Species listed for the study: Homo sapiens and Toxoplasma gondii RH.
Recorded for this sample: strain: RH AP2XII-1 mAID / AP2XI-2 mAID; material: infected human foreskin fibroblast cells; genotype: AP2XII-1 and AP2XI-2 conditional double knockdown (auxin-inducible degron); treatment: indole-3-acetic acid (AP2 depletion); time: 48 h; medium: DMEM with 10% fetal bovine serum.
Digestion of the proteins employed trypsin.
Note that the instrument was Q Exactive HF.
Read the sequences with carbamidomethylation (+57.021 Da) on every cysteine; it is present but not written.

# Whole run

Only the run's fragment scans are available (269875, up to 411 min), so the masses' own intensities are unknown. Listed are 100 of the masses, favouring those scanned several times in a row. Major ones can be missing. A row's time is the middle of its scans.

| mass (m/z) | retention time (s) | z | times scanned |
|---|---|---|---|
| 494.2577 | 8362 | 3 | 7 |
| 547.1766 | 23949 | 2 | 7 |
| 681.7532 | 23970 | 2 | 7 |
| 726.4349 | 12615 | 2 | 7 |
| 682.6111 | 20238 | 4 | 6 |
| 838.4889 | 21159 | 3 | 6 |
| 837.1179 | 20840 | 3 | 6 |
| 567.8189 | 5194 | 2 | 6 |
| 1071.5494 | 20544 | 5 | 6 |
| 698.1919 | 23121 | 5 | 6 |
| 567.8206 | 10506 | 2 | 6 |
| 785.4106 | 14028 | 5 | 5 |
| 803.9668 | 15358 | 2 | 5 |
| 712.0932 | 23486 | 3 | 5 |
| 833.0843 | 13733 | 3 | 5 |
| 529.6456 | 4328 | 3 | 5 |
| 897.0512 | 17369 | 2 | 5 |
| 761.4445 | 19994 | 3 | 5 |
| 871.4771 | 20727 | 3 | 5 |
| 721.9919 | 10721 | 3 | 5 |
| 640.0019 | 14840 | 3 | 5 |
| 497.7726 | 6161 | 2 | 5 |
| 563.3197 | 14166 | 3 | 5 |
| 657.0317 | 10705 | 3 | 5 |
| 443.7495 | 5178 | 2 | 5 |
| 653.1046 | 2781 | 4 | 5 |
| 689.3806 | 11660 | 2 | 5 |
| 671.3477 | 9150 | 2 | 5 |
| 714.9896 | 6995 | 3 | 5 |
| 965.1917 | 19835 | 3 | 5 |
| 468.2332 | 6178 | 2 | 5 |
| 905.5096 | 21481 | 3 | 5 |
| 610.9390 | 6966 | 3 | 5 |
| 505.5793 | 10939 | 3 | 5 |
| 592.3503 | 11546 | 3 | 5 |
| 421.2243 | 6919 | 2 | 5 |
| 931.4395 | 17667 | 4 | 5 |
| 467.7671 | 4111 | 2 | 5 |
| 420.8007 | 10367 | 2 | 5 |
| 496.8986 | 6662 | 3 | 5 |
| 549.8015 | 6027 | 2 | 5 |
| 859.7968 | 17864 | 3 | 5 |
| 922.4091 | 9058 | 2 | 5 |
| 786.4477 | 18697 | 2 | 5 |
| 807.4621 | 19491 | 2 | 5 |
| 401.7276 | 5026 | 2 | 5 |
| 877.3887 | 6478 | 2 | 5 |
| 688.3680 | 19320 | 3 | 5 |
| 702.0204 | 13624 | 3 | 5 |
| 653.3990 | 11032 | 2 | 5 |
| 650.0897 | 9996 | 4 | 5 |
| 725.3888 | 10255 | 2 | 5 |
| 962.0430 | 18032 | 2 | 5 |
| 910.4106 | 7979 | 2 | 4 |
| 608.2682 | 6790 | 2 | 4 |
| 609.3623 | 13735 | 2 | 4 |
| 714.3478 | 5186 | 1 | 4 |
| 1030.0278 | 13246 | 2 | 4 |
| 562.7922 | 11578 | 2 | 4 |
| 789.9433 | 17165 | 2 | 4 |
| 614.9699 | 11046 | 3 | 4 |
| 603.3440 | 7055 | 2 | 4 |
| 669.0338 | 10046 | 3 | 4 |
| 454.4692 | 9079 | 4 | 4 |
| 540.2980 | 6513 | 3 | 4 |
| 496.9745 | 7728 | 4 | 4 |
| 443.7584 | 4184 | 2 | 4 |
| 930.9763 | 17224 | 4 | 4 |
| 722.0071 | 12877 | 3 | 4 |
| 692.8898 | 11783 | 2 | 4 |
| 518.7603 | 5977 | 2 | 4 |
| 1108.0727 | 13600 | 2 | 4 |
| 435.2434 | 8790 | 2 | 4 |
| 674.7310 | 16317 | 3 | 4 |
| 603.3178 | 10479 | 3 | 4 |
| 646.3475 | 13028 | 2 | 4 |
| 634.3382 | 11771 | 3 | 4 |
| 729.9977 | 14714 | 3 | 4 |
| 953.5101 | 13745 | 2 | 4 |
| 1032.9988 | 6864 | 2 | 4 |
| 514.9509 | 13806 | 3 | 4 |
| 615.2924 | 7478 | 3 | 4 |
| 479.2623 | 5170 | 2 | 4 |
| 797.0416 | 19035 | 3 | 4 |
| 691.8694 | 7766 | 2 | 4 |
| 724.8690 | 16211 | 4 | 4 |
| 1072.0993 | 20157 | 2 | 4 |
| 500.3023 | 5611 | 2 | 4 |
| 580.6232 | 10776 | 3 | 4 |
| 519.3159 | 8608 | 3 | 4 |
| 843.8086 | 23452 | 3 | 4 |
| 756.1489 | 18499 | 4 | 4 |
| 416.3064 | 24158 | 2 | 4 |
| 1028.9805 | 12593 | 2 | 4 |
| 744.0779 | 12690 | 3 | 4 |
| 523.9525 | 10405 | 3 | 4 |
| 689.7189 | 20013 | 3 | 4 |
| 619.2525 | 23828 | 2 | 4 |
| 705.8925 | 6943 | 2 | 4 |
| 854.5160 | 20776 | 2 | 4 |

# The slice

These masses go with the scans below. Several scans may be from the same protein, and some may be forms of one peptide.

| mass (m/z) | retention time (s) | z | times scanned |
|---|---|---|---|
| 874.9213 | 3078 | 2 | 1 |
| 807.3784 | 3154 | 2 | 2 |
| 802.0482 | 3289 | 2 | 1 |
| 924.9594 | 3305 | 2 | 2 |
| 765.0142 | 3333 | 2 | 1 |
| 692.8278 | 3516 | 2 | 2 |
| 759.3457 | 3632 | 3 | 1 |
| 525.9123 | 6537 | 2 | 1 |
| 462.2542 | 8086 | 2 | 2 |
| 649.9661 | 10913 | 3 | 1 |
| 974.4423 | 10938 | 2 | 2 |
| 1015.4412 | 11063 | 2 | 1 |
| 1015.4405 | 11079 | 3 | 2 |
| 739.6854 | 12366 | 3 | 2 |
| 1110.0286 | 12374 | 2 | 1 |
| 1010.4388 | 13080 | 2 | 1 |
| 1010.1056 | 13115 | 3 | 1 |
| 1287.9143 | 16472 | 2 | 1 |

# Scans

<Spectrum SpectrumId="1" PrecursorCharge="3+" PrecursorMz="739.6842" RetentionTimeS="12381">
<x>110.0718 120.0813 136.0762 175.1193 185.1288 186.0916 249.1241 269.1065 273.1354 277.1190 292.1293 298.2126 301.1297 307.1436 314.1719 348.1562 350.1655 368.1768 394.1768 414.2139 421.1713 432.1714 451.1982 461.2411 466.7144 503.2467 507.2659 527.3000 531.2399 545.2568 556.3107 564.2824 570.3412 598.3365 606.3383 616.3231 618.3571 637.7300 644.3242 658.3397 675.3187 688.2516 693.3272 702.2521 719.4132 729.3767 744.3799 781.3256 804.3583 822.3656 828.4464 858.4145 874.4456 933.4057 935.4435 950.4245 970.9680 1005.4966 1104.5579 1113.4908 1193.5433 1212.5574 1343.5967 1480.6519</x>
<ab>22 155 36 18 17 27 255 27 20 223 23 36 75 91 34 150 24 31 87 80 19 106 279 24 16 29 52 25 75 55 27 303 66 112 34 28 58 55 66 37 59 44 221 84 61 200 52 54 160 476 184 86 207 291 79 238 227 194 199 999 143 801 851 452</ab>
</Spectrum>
Peak assignments:
307.14,y2 +CK
394.18,y3 +S
451.20,y4 +G
564.28,y5 +L
693.33,y6 +E
822.37,y7 +E
950.42,y8 +Q
1113.49,y9 +Y
1212.56,y10 +V
1343.60,y11 +M
1480.65,y12 +H
935.44,y15^2 +LIY
970.97,y16^2 +A
277.12,b2 +FE
348.16,b3 +A
461.24,b4 +L
874.45,b7 +IYH
1005.50,b8 +M
503.25,b8^2
1104.56,b9 +V
675.32,y6-H2O
804.36,y7-H2O
933.41,y8-NH3
466.71,y8-H2O^2
556.31,b5-H2O
249.12,a2
185.13,int. AL
269.11,int. HM
273.14,int. YH-CO
292.13,int. YQ
298.21,int. ALI
301.13,int. YH
314.17,int. EAL
368.18,int. HMV
414.21,int. IYH
421.17,int. YQE
432.17,int. YHM
527.30,int. LIYH
531.24,int. YHMV
545.26,int. IYHM
110.07,H immonium
120.08,F immonium
136.08,Y immonium
Proposed peptide: FEALIYHMVYQEELGSCK - very strong
Protein: Eukaryotic translation initiation factor 3 subunit I (BN1205_083580, B9PTM0, Toxoplasma gondii)

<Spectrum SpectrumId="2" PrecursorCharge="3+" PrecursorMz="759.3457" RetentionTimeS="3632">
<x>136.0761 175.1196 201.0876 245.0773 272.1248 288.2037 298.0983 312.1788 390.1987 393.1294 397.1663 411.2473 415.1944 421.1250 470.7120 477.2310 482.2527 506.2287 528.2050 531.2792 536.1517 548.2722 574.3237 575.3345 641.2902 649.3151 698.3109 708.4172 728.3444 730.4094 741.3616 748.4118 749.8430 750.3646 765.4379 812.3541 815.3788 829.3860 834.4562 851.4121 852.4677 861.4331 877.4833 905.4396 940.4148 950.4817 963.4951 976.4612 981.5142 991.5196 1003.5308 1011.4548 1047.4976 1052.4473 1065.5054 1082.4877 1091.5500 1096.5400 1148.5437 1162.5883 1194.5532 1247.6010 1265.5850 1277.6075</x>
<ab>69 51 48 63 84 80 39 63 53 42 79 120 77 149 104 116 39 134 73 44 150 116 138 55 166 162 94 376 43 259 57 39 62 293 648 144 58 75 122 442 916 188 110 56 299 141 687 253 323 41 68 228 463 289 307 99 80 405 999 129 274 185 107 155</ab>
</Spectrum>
Peak assignments:
390.20,y4
477.23,y5 +S
548.27,y6 +A
649.32,y7 +T
750.36,y8 +T
851.41,y9 +T
950.48,y10 +V
1065.51,y11 +D
1194.55,y12 +E
1265.59,y13 +A
298.10,b2 +CH
397.17,b3 +V
528.21,b4 +M
641.29,b5 +L
698.31,b6 +G
812.35,b8 +GG
940.41,b9 +Q
470.71,b9^2
1011.45,b10 +A
506.23,b10^2
1082.49,b11 +A
1047.50,y11-H2O
272.12,int. AAE
Proposed peptide: CHVMLGGGQAAEDVTTTASGEGK - strong
Protein: Eukaryotic translation initiation factor 3 subunit I (BN1205_083580, B9PTM0, Toxoplasma gondii)

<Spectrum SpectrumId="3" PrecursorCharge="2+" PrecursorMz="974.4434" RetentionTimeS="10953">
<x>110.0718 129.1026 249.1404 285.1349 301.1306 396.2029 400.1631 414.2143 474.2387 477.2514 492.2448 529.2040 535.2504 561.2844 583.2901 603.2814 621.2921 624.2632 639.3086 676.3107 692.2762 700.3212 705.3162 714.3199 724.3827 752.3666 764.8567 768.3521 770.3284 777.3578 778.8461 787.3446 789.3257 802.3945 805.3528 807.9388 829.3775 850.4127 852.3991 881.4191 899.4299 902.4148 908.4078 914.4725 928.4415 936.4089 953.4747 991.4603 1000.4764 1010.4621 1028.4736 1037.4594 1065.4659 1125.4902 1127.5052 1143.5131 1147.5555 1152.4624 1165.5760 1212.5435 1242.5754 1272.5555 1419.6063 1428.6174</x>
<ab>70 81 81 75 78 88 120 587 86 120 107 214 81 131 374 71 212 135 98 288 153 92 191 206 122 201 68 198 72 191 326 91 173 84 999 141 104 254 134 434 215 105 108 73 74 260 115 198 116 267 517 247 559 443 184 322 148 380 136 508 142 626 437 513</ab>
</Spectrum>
Peak assignments:
1143.51,y9
1272.56,y10 +E
414.21,b3 +IYH
561.28,b4 +F
676.31,b5 +D
805.35,b6 +E
902.41,b7 +P
1065.47,b8 +Y
1212.54,b9 +F
1428.62,b11 +TD
778.85,b12^2 +K
852.40,b13^2 +F
1028.47,y8-H2O
396.20,b3-H2O
787.34,b6-H2O
770.33,b12-NH3^2
908.41,b14-NH3^2
777.36,a6
285.13,int. HF
301.13,int. YH
400.16,int. HFD
492.24,int. FTDK
529.20,int. HFDE
624.26,int. PYFTD
752.37,int. PYFTDK
110.07,H immonium
Proposed peptide: IYHFDEPYFTDKFEP - very strong
Protein: Eukaryotic translation initiation factor 3 subunit I (BN1205_083580, B9PTM0, Toxoplasma gondii)

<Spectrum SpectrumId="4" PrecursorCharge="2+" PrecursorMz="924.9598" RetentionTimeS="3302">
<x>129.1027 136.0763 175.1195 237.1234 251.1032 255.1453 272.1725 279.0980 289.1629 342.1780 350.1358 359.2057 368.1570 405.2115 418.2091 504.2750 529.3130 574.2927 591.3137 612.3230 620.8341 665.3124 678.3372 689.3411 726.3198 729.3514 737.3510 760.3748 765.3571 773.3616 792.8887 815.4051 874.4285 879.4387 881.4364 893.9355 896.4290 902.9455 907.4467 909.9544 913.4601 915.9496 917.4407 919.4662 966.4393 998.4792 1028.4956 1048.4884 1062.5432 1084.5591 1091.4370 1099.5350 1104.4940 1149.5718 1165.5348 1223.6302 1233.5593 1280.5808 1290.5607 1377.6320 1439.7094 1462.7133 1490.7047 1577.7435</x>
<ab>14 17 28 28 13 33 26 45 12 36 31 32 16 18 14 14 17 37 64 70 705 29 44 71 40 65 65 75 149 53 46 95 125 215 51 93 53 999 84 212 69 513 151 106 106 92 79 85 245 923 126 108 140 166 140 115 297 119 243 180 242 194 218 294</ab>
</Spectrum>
Peak assignments:
175.12,y1 +R
272.17,y2 +P
359.21,y3 +S
529.31,y5 +GI
689.34,y6 +C
760.37,y7 +A
874.43,y8 +N
1084.56,y10 +PL
620.83,y11^2 +R
678.34,y12^2 +D
792.89,y14^2 +QT
765.36,b6
1377.63,b12
1490.70,b13 +I
1577.74,b14 +S
255.15,y2-NH3
342.18,y3-NH3
1223.63,y11-NH3
612.32,y11-NH3^2
1439.71,y13-NH3
737.35,b13-NH3^2
237.12,a2
1462.71,a13
915.95,prec-H2O^2
136.08,Y immonium
Proposed peptide: TYQTDRPLNACGISPR - very strong
Protein: Eukaryotic translation initiation factor 3 subunit I (BN1205_083580, B9PTM0, Toxoplasma gondii)

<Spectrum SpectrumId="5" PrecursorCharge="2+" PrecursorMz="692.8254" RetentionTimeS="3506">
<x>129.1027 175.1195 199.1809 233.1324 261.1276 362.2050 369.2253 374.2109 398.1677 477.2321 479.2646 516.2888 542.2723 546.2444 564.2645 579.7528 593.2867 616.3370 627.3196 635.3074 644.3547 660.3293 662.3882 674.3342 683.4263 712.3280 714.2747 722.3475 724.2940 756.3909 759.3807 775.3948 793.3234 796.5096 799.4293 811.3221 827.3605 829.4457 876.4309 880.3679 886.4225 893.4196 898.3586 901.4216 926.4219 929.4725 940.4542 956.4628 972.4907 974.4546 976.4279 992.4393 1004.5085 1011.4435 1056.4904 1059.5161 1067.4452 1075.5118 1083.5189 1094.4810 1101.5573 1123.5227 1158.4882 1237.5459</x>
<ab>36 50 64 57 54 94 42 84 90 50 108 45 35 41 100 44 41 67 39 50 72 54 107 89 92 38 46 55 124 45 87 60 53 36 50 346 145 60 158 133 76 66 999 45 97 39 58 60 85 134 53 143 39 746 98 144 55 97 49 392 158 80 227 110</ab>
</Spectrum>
Peak assignments:
362.21,y4
477.23,y5 +D
564.26,y6 +S
724.29,y7 +C
811.32,y8 +S
898.36,y9 +S
1011.44,y10 +L
1158.49,y11 +M[Oxidation]
374.21,b3 +LLM[Oxidation]
129.10,y1-H2O
793.32,y8-H2O
1094.48,y11-CH4SO
199.18,a2
233.13,int. LM[Oxidation]-CO
261.13,int. LM[Oxidation]
Proposed peptide: LLM[Oxidation]LSSCSDGSAK - very strong
Protein: Eukaryotic translation initiation factor 3 subunit I (BN1205_083580, B9PTM0, Toxoplasma gondii)

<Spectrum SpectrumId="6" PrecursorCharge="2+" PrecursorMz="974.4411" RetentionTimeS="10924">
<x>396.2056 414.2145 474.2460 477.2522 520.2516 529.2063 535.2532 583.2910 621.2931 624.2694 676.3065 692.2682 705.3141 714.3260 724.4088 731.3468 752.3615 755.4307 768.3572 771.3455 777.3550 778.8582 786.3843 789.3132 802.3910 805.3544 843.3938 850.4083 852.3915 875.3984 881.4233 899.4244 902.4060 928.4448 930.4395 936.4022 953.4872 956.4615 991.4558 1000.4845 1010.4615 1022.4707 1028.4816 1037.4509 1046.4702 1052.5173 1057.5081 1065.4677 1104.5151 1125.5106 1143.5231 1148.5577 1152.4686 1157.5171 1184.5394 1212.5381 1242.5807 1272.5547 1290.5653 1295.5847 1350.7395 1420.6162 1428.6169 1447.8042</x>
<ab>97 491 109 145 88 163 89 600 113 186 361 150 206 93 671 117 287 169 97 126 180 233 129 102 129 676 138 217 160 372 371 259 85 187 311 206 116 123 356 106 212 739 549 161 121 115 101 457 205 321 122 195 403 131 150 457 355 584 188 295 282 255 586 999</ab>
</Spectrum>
The same precursor as scan 3 and at about the same time. Shared peaks include that scan's b5, b6, b7, b8, b9, b11, b12^2 and b13^2.
Peak assignments:
414.21,b3 +IYH
676.31,b5 +FD
805.35,b6 +E
902.41,b7 +P
1065.47,b8 +Y
1212.54,b9 +F
1428.62,b11 +TD
778.86,b12^2 +K
852.39,b13^2 +F
1028.48,y8-H2O
396.21,b3-H2O
1295.58,b10-H2O
843.39,b13-H2O^2
777.36,a6
1184.54,a9
529.21,int. HFDE
624.27,int. PYFTD
752.36,int. PYFTDK
Proposed peptide: IYHFDEPYFTDKFEP - strong
Protein: Eukaryotic translation initiation factor 3 subunit I (BN1205_083580, B9PTM0, Toxoplasma gondii)

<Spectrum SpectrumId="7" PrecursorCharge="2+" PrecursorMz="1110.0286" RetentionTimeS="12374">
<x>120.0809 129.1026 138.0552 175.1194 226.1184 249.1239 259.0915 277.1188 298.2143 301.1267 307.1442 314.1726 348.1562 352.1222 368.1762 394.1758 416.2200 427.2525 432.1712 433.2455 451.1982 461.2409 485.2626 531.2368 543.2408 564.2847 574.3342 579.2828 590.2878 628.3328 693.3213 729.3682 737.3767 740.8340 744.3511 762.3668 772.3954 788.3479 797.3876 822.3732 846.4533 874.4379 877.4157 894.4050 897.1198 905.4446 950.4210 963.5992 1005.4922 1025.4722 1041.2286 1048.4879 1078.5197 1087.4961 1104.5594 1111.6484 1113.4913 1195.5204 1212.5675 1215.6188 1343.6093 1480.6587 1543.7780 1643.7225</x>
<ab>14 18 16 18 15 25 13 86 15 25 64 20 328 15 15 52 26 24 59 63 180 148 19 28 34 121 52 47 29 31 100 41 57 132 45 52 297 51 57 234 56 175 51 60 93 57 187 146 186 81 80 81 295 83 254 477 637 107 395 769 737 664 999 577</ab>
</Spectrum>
Peak assignments:
307.14,y2 +CK
394.18,y3 +S
451.20,y4 +G
564.28,y5 +L
693.32,y6 +E
822.37,y7 +E
950.42,y8 +Q
1113.49,y9 +Y
1212.57,y10 +V
1343.61,y11 +M
1480.66,y12 +H
740.83,y12^2
1643.72,y13 +Y
277.12,b2 +FE
348.16,b3 +A
461.24,b4 +L
874.44,b7 +IYH
1005.49,b8 +M
1104.56,b9 +V
129.10,y1-H2O
1195.52,y10-NH3
249.12,a2
433.25,a4
846.45,a7
259.09,int. EE
298.21,int. ALI
314.17,int. EAL
368.18,int. HMV
432.17,int. YHM
531.24,int. YHMV
120.08,F immonium
Proposed peptide: FEALIYHMVYQEELGSCK via the M+2 peak - very strong
Protein: Eukaryotic translation initiation factor 3 subunit I (BN1205_083580, B9PTM0, Toxoplasma gondii)

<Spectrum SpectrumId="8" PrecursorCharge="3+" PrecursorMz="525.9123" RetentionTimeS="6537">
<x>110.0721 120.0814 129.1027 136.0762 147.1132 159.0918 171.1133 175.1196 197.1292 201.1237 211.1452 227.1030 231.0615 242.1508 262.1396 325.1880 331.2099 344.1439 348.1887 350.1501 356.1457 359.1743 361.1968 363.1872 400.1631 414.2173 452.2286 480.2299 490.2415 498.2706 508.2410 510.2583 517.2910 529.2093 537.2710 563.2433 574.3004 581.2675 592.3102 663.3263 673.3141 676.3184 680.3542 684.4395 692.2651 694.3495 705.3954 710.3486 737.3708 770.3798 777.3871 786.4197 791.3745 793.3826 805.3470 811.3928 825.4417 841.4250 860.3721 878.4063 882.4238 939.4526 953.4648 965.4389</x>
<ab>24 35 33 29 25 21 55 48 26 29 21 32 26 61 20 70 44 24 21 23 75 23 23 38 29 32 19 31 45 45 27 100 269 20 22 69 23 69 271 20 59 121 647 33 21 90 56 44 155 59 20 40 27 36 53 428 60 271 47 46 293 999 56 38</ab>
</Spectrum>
Peak assignments:
147.11,y1 +K
262.14,y2 +D
363.19,y3 +T
510.26,y4 +F
673.31,y5 +Y
770.38,y6 +P
581.27,y9^2 +FDE
414.22,b3 +IYH
676.32,b5 +FD
805.35,b6 +E
129.10,y1-H2O
110.07,H immonium
120.08,F immonium
136.08,Y immonium
Proposed peptide: IYHFDEPYFTDK via the M+1 peak - strong
Protein: Eukaryotic translation initiation factor 3 subunit I (BN1205_083580, B9PTM0, Toxoplasma gondii)

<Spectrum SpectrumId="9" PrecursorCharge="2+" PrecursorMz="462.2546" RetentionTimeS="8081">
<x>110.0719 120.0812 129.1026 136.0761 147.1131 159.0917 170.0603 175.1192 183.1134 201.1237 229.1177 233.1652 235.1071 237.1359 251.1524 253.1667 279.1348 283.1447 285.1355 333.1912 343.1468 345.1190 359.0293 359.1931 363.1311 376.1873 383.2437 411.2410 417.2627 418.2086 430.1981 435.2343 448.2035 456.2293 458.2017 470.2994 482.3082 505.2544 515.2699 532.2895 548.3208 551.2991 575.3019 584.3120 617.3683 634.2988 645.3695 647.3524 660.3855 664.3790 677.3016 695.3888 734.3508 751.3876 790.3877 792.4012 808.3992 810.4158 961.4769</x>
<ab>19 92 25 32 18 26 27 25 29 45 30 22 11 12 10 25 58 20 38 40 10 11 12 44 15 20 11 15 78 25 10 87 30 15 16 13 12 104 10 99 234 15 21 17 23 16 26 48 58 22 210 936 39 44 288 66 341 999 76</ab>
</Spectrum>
Peak assignments:
147.11,y1 +K
548.32,y4 +KCL
695.39,y5 +F
810.42,y6 +D
229.12,b2 +ID
376.19,b3 +F
129.10,y1-H2O
792.40,y6-H2O
201.12,a2
120.08,F immonium
Proposed peptide: IDFKCLK - moderate
Protein: Eukaryotic translation initiation factor 3 subunit I (BN1205_083580, B9PTM0, Toxoplasma gondii), if the peptide is right

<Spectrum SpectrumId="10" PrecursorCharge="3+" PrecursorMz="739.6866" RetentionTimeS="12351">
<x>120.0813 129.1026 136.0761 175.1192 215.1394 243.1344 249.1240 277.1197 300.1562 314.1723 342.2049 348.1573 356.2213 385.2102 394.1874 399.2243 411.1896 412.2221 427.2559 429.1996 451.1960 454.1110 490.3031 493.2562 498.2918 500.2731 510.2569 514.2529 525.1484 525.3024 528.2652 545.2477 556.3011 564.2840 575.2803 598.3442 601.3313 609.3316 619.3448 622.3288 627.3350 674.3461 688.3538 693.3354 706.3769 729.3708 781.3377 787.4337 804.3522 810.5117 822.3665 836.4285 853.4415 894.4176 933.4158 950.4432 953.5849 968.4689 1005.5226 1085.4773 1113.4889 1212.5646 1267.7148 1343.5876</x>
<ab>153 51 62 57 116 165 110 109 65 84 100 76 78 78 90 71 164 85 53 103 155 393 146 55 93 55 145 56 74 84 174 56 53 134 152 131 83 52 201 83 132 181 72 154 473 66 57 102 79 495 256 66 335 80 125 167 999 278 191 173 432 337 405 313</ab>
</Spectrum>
The same precursor as scan 1. The peaks in common include scan 1's y4, y5, y6, y7, y8, y9, y10 and y11.
Peak assignments:
451.20,y4
564.28,y5 +L
693.34,y6 +E
822.37,y7 +E
950.44,y8 +Q
1113.49,y9 +Y
1212.56,y10 +V
1343.59,y11 +M
277.12,b2 +FE
348.16,b3 +A
129.10,y1-H2O
804.35,y7-H2O
933.42,y8-NH3
249.12,a2
300.16,int. ELG
314.17,int. EAL
427.26,int. EALI
429.20,int. EELG
120.08,F immonium
136.08,Y immonium
Proposed peptide: FEALIYHMVYQEELGSCK - very strong
Protein: Eukaryotic translation initiation factor 3 subunit I (BN1205_083580, B9PTM0, Toxoplasma gondii)

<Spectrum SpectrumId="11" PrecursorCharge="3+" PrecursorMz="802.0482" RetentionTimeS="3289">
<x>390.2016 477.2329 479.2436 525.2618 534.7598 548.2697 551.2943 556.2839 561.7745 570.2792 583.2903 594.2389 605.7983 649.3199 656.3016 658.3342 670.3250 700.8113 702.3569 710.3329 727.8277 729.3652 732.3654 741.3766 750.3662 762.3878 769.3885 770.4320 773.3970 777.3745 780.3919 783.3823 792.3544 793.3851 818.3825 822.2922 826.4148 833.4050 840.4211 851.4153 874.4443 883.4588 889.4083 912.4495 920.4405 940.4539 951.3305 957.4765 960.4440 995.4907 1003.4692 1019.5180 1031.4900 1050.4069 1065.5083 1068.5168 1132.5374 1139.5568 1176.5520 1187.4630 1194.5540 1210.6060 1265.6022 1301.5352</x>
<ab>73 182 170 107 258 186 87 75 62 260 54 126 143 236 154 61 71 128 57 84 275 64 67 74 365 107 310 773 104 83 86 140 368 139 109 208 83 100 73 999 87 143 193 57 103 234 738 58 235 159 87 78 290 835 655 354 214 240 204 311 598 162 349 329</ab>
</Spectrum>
Against scan 2, the neutral mass is about 128.11 Da heavier. Shared peaks include scan 2's y5, y6, y7, y8, y9, y11, y12 and y13. Shifted by that mass: that scan's b3 to 525.26 (b4 here), b4 to 656.30 (b5 here), b5 to 769.39 (b6 here), b6 to 826.41 (b7 here), b8 to 940.45 (b9 here).
Peak assignments:
390.20,y4
477.23,y5 +S
548.27,y6 +A
649.32,y7 +T
750.37,y8 +T
851.42,y9 +T
1065.51,y11 +DV
1194.55,y12 +E
1265.60,y13 +A
818.38,y18^2
525.26,b4
656.30,b5 +M
769.39,b6 +L
826.41,b7 +G
940.45,b9 +GG
1068.52,b10 +Q
534.76,b10^2
1139.56,b11 +A
570.28,b11^2
605.80,b12^2 +A
670.33,b13^2 +E
727.83,b14^2 +D
777.37,b15^2 +V
732.37,y8-H2O
833.41,y9-H2O
1176.55,y12-H2O
561.77,b11-NH3^2
Proposed peptide: KCHVMLGGGQAAEDVTTTASGEGK - very strong
Protein: Eukaryotic translation initiation factor 3 subunit I (BN1205_083580, B9PTM0, Toxoplasma gondii)

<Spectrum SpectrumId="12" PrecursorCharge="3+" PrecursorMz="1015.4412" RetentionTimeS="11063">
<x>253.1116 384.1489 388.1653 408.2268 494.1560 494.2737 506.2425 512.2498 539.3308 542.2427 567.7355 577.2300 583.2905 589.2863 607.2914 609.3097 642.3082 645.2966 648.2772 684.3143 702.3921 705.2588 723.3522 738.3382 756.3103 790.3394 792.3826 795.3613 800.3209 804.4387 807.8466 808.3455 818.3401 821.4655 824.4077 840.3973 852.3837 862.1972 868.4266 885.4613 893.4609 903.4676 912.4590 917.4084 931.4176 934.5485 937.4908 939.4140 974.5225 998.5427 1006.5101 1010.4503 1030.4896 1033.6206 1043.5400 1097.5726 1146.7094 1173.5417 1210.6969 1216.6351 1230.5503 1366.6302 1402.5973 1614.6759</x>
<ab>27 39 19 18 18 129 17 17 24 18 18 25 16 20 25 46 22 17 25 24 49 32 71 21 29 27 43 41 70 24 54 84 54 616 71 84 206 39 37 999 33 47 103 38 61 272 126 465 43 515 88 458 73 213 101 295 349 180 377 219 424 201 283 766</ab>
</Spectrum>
Peak assignments:
494.27,y4
738.34,y6 +ED
795.36,y7 +G
852.38,y8 +G
939.41,y9 +S
1010.45,y10 +A
1230.55,y12 +GY
1402.60,y14 +GN[Deamidated]
1614.68,y16 +PD
807.85,y16^2
609.31,b6
723.35,b7 +N
824.41,b8 +T
937.49,b9 +L
642.31,b11^2 +CW
1366.63,b12-CH4SO
494.16,int. CWM[Oxidation]
808.35,y16^2 13C
Proposed peptide: GHFGPLNTLCWM[Oxidation]PDGN[Deamidated]GYASGGEDGYVR - strong
Protein: Eukaryotic translation initiation factor 3 subunit I (BN1205_083580, B9PTM0, Toxoplasma gondii)

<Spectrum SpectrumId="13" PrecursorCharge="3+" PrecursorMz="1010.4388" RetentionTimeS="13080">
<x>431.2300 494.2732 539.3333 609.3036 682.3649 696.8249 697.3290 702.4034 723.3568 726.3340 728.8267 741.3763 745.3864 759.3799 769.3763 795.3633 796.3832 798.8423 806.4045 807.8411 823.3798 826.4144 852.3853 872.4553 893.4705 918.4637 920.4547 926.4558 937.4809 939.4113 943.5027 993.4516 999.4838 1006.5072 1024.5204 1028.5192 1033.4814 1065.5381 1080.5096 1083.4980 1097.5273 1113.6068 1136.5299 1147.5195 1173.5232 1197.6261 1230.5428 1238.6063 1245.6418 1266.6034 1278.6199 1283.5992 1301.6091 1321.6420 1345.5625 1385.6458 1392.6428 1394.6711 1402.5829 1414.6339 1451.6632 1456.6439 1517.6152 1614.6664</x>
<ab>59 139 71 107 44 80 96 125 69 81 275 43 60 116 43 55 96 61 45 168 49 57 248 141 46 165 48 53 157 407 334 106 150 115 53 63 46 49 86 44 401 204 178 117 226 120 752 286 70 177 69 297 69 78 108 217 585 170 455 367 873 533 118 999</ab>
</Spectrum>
Peak assignments:
494.27,y4
795.36,y7 +GED
852.39,y8 +G
939.41,y9 +S
1173.52,y11 +YA
1230.54,y12 +G
1345.56,y13 +N[Deamidated]
1402.58,y14 +G
1517.62,y15 +D
1614.67,y16 +P
807.84,y16^2
609.30,b6
723.36,b7 +N
937.48,b9 +TL
1097.53,b10 +C
1283.60,b11 +W
1414.63,b12 +M
798.84,y16-H2O^2
806.40,b8-H2O
920.45,b9-NH3
1080.51,b10-NH3
Proposed peptide: GHFGPLNTLCWMPDGN[Deamidated]GYASGGEDGYVR via the M+1 peak - strong
Protein: Eukaryotic translation initiation factor 3 subunit I (BN1205_083580, B9PTM0, Toxoplasma gondii)

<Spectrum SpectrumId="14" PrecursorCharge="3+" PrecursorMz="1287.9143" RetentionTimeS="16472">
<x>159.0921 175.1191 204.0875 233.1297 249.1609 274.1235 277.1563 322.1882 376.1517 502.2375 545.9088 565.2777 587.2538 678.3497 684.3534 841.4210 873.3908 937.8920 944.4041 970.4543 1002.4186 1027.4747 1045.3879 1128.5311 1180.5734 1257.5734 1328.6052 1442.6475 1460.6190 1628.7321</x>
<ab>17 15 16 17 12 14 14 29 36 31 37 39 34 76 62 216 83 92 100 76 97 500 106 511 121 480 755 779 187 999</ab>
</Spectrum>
Peak assignments:
175.12,y1 +R
322.19,y2 +F
565.28,y4 +NE
678.35,y5 +I
841.42,y6 +Y
970.45,y7 +E
1027.47,y8 +G
1128.53,y9 +T
1257.57,y10 +E
1328.61,y11 +A
1442.65,y12 +N
1628.73,y13 +W
937.89,b16^2
944.40,b8-NH3
249.16,int. YI-CO
277.16,int. YI
376.15,int. PYD
159.09,W immonium
Proposed peptide: WGPYDQTIISCHEN[Deamidated]GDIMIWNAETGEYINEFR via the M+2 peak - moderate; WGPYDQTIISCHENGDIMIWNAETGEYINEFR via the M+3 peak - very weak
Either deamidation, or the instrument picked a heavier isotope.
Protein: Eukaryotic translation initiation factor 3 subunit I (BN1205_083580, B9PTM0, Toxoplasma gondii)

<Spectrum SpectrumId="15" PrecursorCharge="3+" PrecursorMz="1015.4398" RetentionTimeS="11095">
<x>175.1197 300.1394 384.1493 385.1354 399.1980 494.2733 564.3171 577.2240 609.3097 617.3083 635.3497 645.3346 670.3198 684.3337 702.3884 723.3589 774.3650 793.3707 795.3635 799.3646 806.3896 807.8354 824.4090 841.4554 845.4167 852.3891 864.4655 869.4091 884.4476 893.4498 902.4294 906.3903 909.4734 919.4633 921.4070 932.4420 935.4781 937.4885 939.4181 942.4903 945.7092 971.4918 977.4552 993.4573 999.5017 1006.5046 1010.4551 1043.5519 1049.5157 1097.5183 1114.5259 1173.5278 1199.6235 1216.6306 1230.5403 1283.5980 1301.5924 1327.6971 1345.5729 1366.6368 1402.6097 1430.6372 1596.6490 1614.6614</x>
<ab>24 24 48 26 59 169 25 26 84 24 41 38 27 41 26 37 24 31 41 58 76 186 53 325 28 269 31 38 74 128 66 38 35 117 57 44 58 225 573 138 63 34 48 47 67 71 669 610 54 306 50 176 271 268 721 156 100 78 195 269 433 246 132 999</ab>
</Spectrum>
Same precursor as scan 12. Recurring here: that scan's y7, y8, y9, y10, y12, y14, y16 and y16^2.
Peak assignments:
175.12,y1 +R
494.27,y4 +GYV
795.36,y7 +GED
852.39,y8 +G
939.42,y9 +S
1010.46,y10 +A
1173.53,y11 +Y
1230.54,y12 +G
1345.57,y13 +N[Deamidated]
1402.61,y14 +G
1614.66,y16 +PD
807.84,y16^2
609.31,b6
723.36,b7 +N
824.41,b8 +T
937.49,b9 +L
1097.52,b10 +C
1283.60,b11 +W
1430.64,b12 +M[Oxidation]
921.41,y9-H2O
1596.65,y16-H2O
806.39,b8-H2O
1366.64,b12-CH4SO
385.14,int. PDGN[Deamidated]
Proposed peptide: GHFGPLNTLCWM[Oxidation]PDGN[Deamidated]GYASGGEDGYVR - strong
Protein: Eukaryotic translation initiation factor 3 subunit I (BN1205_083580, B9PTM0, Toxoplasma gondii)

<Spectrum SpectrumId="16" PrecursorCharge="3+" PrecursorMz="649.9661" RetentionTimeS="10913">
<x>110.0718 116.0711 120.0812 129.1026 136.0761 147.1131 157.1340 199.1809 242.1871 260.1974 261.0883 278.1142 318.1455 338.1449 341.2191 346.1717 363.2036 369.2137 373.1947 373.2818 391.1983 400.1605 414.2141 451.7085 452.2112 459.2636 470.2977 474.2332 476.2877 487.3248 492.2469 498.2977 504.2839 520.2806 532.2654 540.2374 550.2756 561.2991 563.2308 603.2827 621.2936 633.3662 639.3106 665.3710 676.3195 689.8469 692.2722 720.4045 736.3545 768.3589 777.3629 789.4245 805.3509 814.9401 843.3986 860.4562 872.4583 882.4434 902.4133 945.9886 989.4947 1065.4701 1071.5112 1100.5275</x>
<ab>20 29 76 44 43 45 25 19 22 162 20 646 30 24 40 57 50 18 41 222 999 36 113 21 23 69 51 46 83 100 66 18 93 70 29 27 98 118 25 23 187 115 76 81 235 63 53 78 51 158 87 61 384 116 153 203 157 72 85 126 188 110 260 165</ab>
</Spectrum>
Same neutral mass as scan 3, at another charge. Shared peaks include that scan's b3, b5, b6, b7 and b8.
Peak assignments:
116.07,y1 +P
520.28,y4 +KFE
736.35,y6 +TD
414.21,b3 +IYH
676.32,b5 +FD
805.35,b6 +E
902.41,b7 +P
451.71,b7^2
1065.47,b8 +Y
843.40,b13-H2O^2
777.36,a6
110.07,H immonium
120.08,F immonium
136.08,Y immonium
452.21,b7^2 13C
Proposed peptide: IYHFDEPYFTDKFEP - very strong
Protein: Eukaryotic translation initiation factor 3 subunit I (BN1205_083580, B9PTM0, Toxoplasma gondii)

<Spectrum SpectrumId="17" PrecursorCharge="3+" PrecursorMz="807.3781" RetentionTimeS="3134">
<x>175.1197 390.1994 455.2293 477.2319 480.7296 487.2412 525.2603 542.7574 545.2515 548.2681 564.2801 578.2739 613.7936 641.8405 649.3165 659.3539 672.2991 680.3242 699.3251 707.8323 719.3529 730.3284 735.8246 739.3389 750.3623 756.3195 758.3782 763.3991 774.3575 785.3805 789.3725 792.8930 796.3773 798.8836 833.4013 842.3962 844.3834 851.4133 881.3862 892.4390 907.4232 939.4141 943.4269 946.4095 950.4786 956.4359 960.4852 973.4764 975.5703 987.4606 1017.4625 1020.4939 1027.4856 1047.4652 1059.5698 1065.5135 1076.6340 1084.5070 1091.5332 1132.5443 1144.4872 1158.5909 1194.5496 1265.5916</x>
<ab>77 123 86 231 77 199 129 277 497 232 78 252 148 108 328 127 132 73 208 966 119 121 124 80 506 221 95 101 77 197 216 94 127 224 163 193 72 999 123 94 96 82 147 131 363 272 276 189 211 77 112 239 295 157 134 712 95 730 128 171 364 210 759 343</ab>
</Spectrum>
Relative to scan 11, this peptide measures about 15.99 Da heavier. Shared peaks include scan 11's y5, y6, y7, y8, y9, y11, y12 and y13. Moved by the same mass: that scan's b5 to 672.30, b6 to 785.38, b7 to 842.40, b9 to 956.44, b10 to 1084.51.
Peak assignments:
390.20,y4
477.23,y5 +S
548.27,y6 +A
649.32,y7 +T
750.36,y8 +T
851.41,y9 +T
950.48,y10 +V
1065.51,y11 +D
1194.55,y12 +E
1265.59,y13 +A
525.26,b4
672.30,b5 +M[Oxidation]
785.38,b6 +L
842.40,b7 +G
956.44,b9 +GG
1084.51,b10 +Q
542.76,b10^2
578.27,b11^2 +A
613.79,b12^2 +A
735.82,b14^2 +ED
833.40,y9-H2O
939.41,b9-NH3
Proposed peptide: KCHVM[Oxidation]LGGGQAAEDVTTTASGEGK - very strong
Protein: Eukaryotic translation initiation factor 3 subunit I (BN1205_083580, B9PTM0, Toxoplasma gondii)

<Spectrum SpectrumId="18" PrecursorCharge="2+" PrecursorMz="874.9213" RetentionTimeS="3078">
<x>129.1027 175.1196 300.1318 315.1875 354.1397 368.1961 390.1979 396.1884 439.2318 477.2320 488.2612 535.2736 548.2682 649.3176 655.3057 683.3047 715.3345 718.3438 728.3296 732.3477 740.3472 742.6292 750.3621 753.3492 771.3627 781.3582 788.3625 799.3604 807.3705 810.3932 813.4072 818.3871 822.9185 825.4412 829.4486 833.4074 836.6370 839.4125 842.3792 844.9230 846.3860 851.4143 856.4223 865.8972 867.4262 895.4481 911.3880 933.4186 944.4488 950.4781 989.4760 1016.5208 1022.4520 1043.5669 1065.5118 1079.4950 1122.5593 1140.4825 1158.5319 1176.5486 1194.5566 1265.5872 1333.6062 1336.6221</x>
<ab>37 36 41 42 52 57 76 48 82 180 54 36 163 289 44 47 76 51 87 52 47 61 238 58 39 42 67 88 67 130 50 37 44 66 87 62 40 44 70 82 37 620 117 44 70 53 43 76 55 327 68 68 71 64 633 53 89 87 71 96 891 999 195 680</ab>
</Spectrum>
Against scan 2, the neutral mass is about 527.19 Da lighter. Shared peaks include that scan's y6, y7, y8, y9, y10, y11, y12 and y13.
Peak assignments:
390.20,y4
477.23,y5 +S
548.27,y6 +A
649.32,y7 +T
750.36,y8 +T
851.41,y9 +T
950.48,y10 +V
1065.51,y11 +D
1194.56,y12 +E
1265.59,y13 +A
1336.62,y14 +A
818.39,y18^2
799.36,b9
129.10,y1-H2O
732.35,y8-H2O
833.41,y9-H2O
1176.55,y12-H2O
396.19,b5-NH3
781.36,b9-H2O
771.36,a9
300.13,int. GGGQ
Proposed peptide: LGGGQAAEDVTTTASGEGK - very strong
Protein: Eukaryotic translation initiation factor 3 subunit I (BN1205_083580, B9PTM0, Toxoplasma gondii)

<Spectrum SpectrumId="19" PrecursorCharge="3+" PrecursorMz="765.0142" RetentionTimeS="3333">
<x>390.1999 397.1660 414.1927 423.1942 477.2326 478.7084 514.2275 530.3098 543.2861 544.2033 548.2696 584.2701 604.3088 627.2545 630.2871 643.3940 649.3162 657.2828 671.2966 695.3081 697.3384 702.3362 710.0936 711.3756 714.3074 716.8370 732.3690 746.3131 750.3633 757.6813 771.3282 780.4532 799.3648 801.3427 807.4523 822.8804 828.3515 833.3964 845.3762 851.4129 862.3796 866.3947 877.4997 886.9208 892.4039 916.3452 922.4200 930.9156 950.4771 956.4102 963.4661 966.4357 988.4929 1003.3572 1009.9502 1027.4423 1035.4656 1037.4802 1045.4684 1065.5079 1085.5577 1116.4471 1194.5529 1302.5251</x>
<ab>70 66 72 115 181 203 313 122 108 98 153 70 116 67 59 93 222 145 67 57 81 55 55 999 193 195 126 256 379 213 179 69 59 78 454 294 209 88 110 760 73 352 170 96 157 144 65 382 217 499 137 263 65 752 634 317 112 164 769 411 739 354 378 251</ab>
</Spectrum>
Peak assignments:
390.20,y4
477.23,y5 +S
548.27,y6 +A
649.32,y7 +T
750.36,y8 +T
851.41,y9 +T
950.48,y10 +V
1065.51,y11 +D
1194.55,y12 +E
397.17,b3 +CHV
544.20,b4 +M[Oxidation]
657.28,b5 +L
714.31,b6 +G
771.33,b7 +G
828.35,b8 +G
956.41,b9 +Q
478.71,b9^2
1027.44,b10 +A
514.23,b10^2
833.40,y9-H2O
Proposed peptide: CHVM[Oxidation]LGGGQAAEDVTTTASGEGK via the M+1 peak - very strong
Protein: Eukaryotic translation initiation factor 3 subunit I (BN1205_083580, B9PTM0, Toxoplasma gondii)

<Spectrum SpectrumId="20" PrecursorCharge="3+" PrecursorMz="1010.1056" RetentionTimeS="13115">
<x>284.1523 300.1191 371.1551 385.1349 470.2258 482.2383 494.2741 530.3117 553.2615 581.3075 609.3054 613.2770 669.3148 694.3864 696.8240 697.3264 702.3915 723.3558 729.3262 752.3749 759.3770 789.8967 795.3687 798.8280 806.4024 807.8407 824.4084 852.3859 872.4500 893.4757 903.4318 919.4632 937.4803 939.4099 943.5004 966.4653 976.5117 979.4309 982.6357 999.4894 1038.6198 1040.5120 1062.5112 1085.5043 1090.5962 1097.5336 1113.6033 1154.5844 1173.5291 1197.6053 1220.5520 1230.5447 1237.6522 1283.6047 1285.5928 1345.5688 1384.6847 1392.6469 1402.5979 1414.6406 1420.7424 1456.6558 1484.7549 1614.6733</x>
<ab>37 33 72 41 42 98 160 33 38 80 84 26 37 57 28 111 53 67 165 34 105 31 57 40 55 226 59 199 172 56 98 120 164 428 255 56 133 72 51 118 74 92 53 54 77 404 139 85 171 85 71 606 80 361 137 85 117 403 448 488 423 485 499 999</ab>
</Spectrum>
Relative to scan 15, the neutral mass is about 16.00 Da lighter. Recurring here: that scan's y8, y9, y11, y12, y13, y14, y16 and y16^2. Moved by the same mass: that scan's b12 to 1414.64.
Peak assignments:
494.27,y4
795.37,y7 +GED
852.39,y8 +G
939.41,y9 +S
1173.53,y11 +YA
1230.54,y12 +G
1345.57,y13 +N[Deamidated]
1402.60,y14 +G
1614.67,y16 +PD
807.84,y16^2
609.31,b6
723.36,b7 +N
824.41,b8 +T
937.48,b9 +L
1097.53,b10 +C
1283.60,b11 +W
1414.64,b12 +M
798.83,y16-H2O^2
806.40,b8-H2O
385.13,int. PDGN[Deamidated]
Proposed peptide: GHFGPLNTLCWMPDGN[Deamidated]GYASGGEDGYVR - very strong
Protein: Eukaryotic translation initiation factor 3 subunit I (BN1205_083580, B9PTM0, Toxoplasma gondii)

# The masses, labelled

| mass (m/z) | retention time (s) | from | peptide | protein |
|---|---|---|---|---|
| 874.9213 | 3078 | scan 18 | LGGGQAAEDVTTTASGEGK | Eukaryotic translation initiation factor 3 subunit I (B9PTM0) |
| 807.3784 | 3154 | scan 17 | KCHVM[Oxidation]LGGGQAAEDVTTTASGEGK | Eukaryotic translation initiation factor 3 subunit I (B9PTM0) |
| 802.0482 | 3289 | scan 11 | KCHVMLGGGQAAEDVTTTASGEGK | Eukaryotic translation initiation factor 3 subunit I (B9PTM0) |
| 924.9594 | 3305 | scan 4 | TYQTDRPLNACGISPR | Eukaryotic translation initiation factor 3 subunit I (B9PTM0) |
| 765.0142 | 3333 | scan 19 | CHVM[Oxidation]LGGGQAAEDVTTTASGEGK via the M+1 peak | Eukaryotic translation initiation factor 3 subunit I (B9PTM0) |
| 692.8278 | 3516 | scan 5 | LLM[Oxidation]LSSCSDGSAK | Eukaryotic translation initiation factor 3 subunit I (B9PTM0) |
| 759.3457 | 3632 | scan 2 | CHVMLGGGQAAEDVTTTASGEGK | Eukaryotic translation initiation factor 3 subunit I (B9PTM0) |
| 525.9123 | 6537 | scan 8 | IYHFDEPYFTDK via the M+1 peak | Eukaryotic translation initiation factor 3 subunit I (B9PTM0) |
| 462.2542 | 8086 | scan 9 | IDFKCLK (uncertain) | Eukaryotic translation initiation factor 3 subunit I (B9PTM0), if the peptide is right |
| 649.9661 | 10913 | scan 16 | IYHFDEPYFTDKFEP | Eukaryotic translation initiation factor 3 subunit I (B9PTM0) |
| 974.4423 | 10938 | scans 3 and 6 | IYHFDEPYFTDKFEP | Eukaryotic translation initiation factor 3 subunit I (B9PTM0) |
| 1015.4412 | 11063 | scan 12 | GHFGPLNTLCWM[Oxidation]PDGN[Deamidated]GYASGGEDGYVR | Eukaryotic translation initiation factor 3 subunit I (B9PTM0) |
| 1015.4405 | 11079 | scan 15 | GHFGPLNTLCWM[Oxidation]PDGN[Deamidated]GYASGGEDGYVR | Eukaryotic translation initiation factor 3 subunit I (B9PTM0) |
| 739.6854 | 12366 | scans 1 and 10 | FEALIYHMVYQEELGSCK | Eukaryotic translation initiation factor 3 subunit I (B9PTM0) |
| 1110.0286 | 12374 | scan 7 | FEALIYHMVYQEELGSCK via the M+2 peak | Eukaryotic translation initiation factor 3 subunit I (B9PTM0) |
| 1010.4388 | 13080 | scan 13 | GHFGPLNTLCWMPDGN[Deamidated]GYASGGEDGYVR via the M+1 peak | Eukaryotic translation initiation factor 3 subunit I (B9PTM0) |
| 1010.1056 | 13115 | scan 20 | GHFGPLNTLCWMPDGN[Deamidated]GYASGGEDGYVR | Eukaryotic translation initiation factor 3 subunit I (B9PTM0) |
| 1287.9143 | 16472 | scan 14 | WGPYDQTIISCHEN[Deamidated]GDIMIWNAETGEYINEFR via the M+2 peak (uncertain) | Eukaryotic translation initiation factor 3 subunit I (B9PTM0) |

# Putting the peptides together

- Scans 1, 2, 3, 4, 5, 6, 7, 8, 10, 11, 12, 13, 14, 15, 16, 17, 18, 19 and 20: 10 peptides of Eukaryotic translation initiation factor 3 subunit I (BN1205_083580, B9PTM0, Toxoplasma gondii). These scans cover residues 156-187, 203-215, 227-242 and 251-335 of its 335 residues. Scan 9 may belong here too.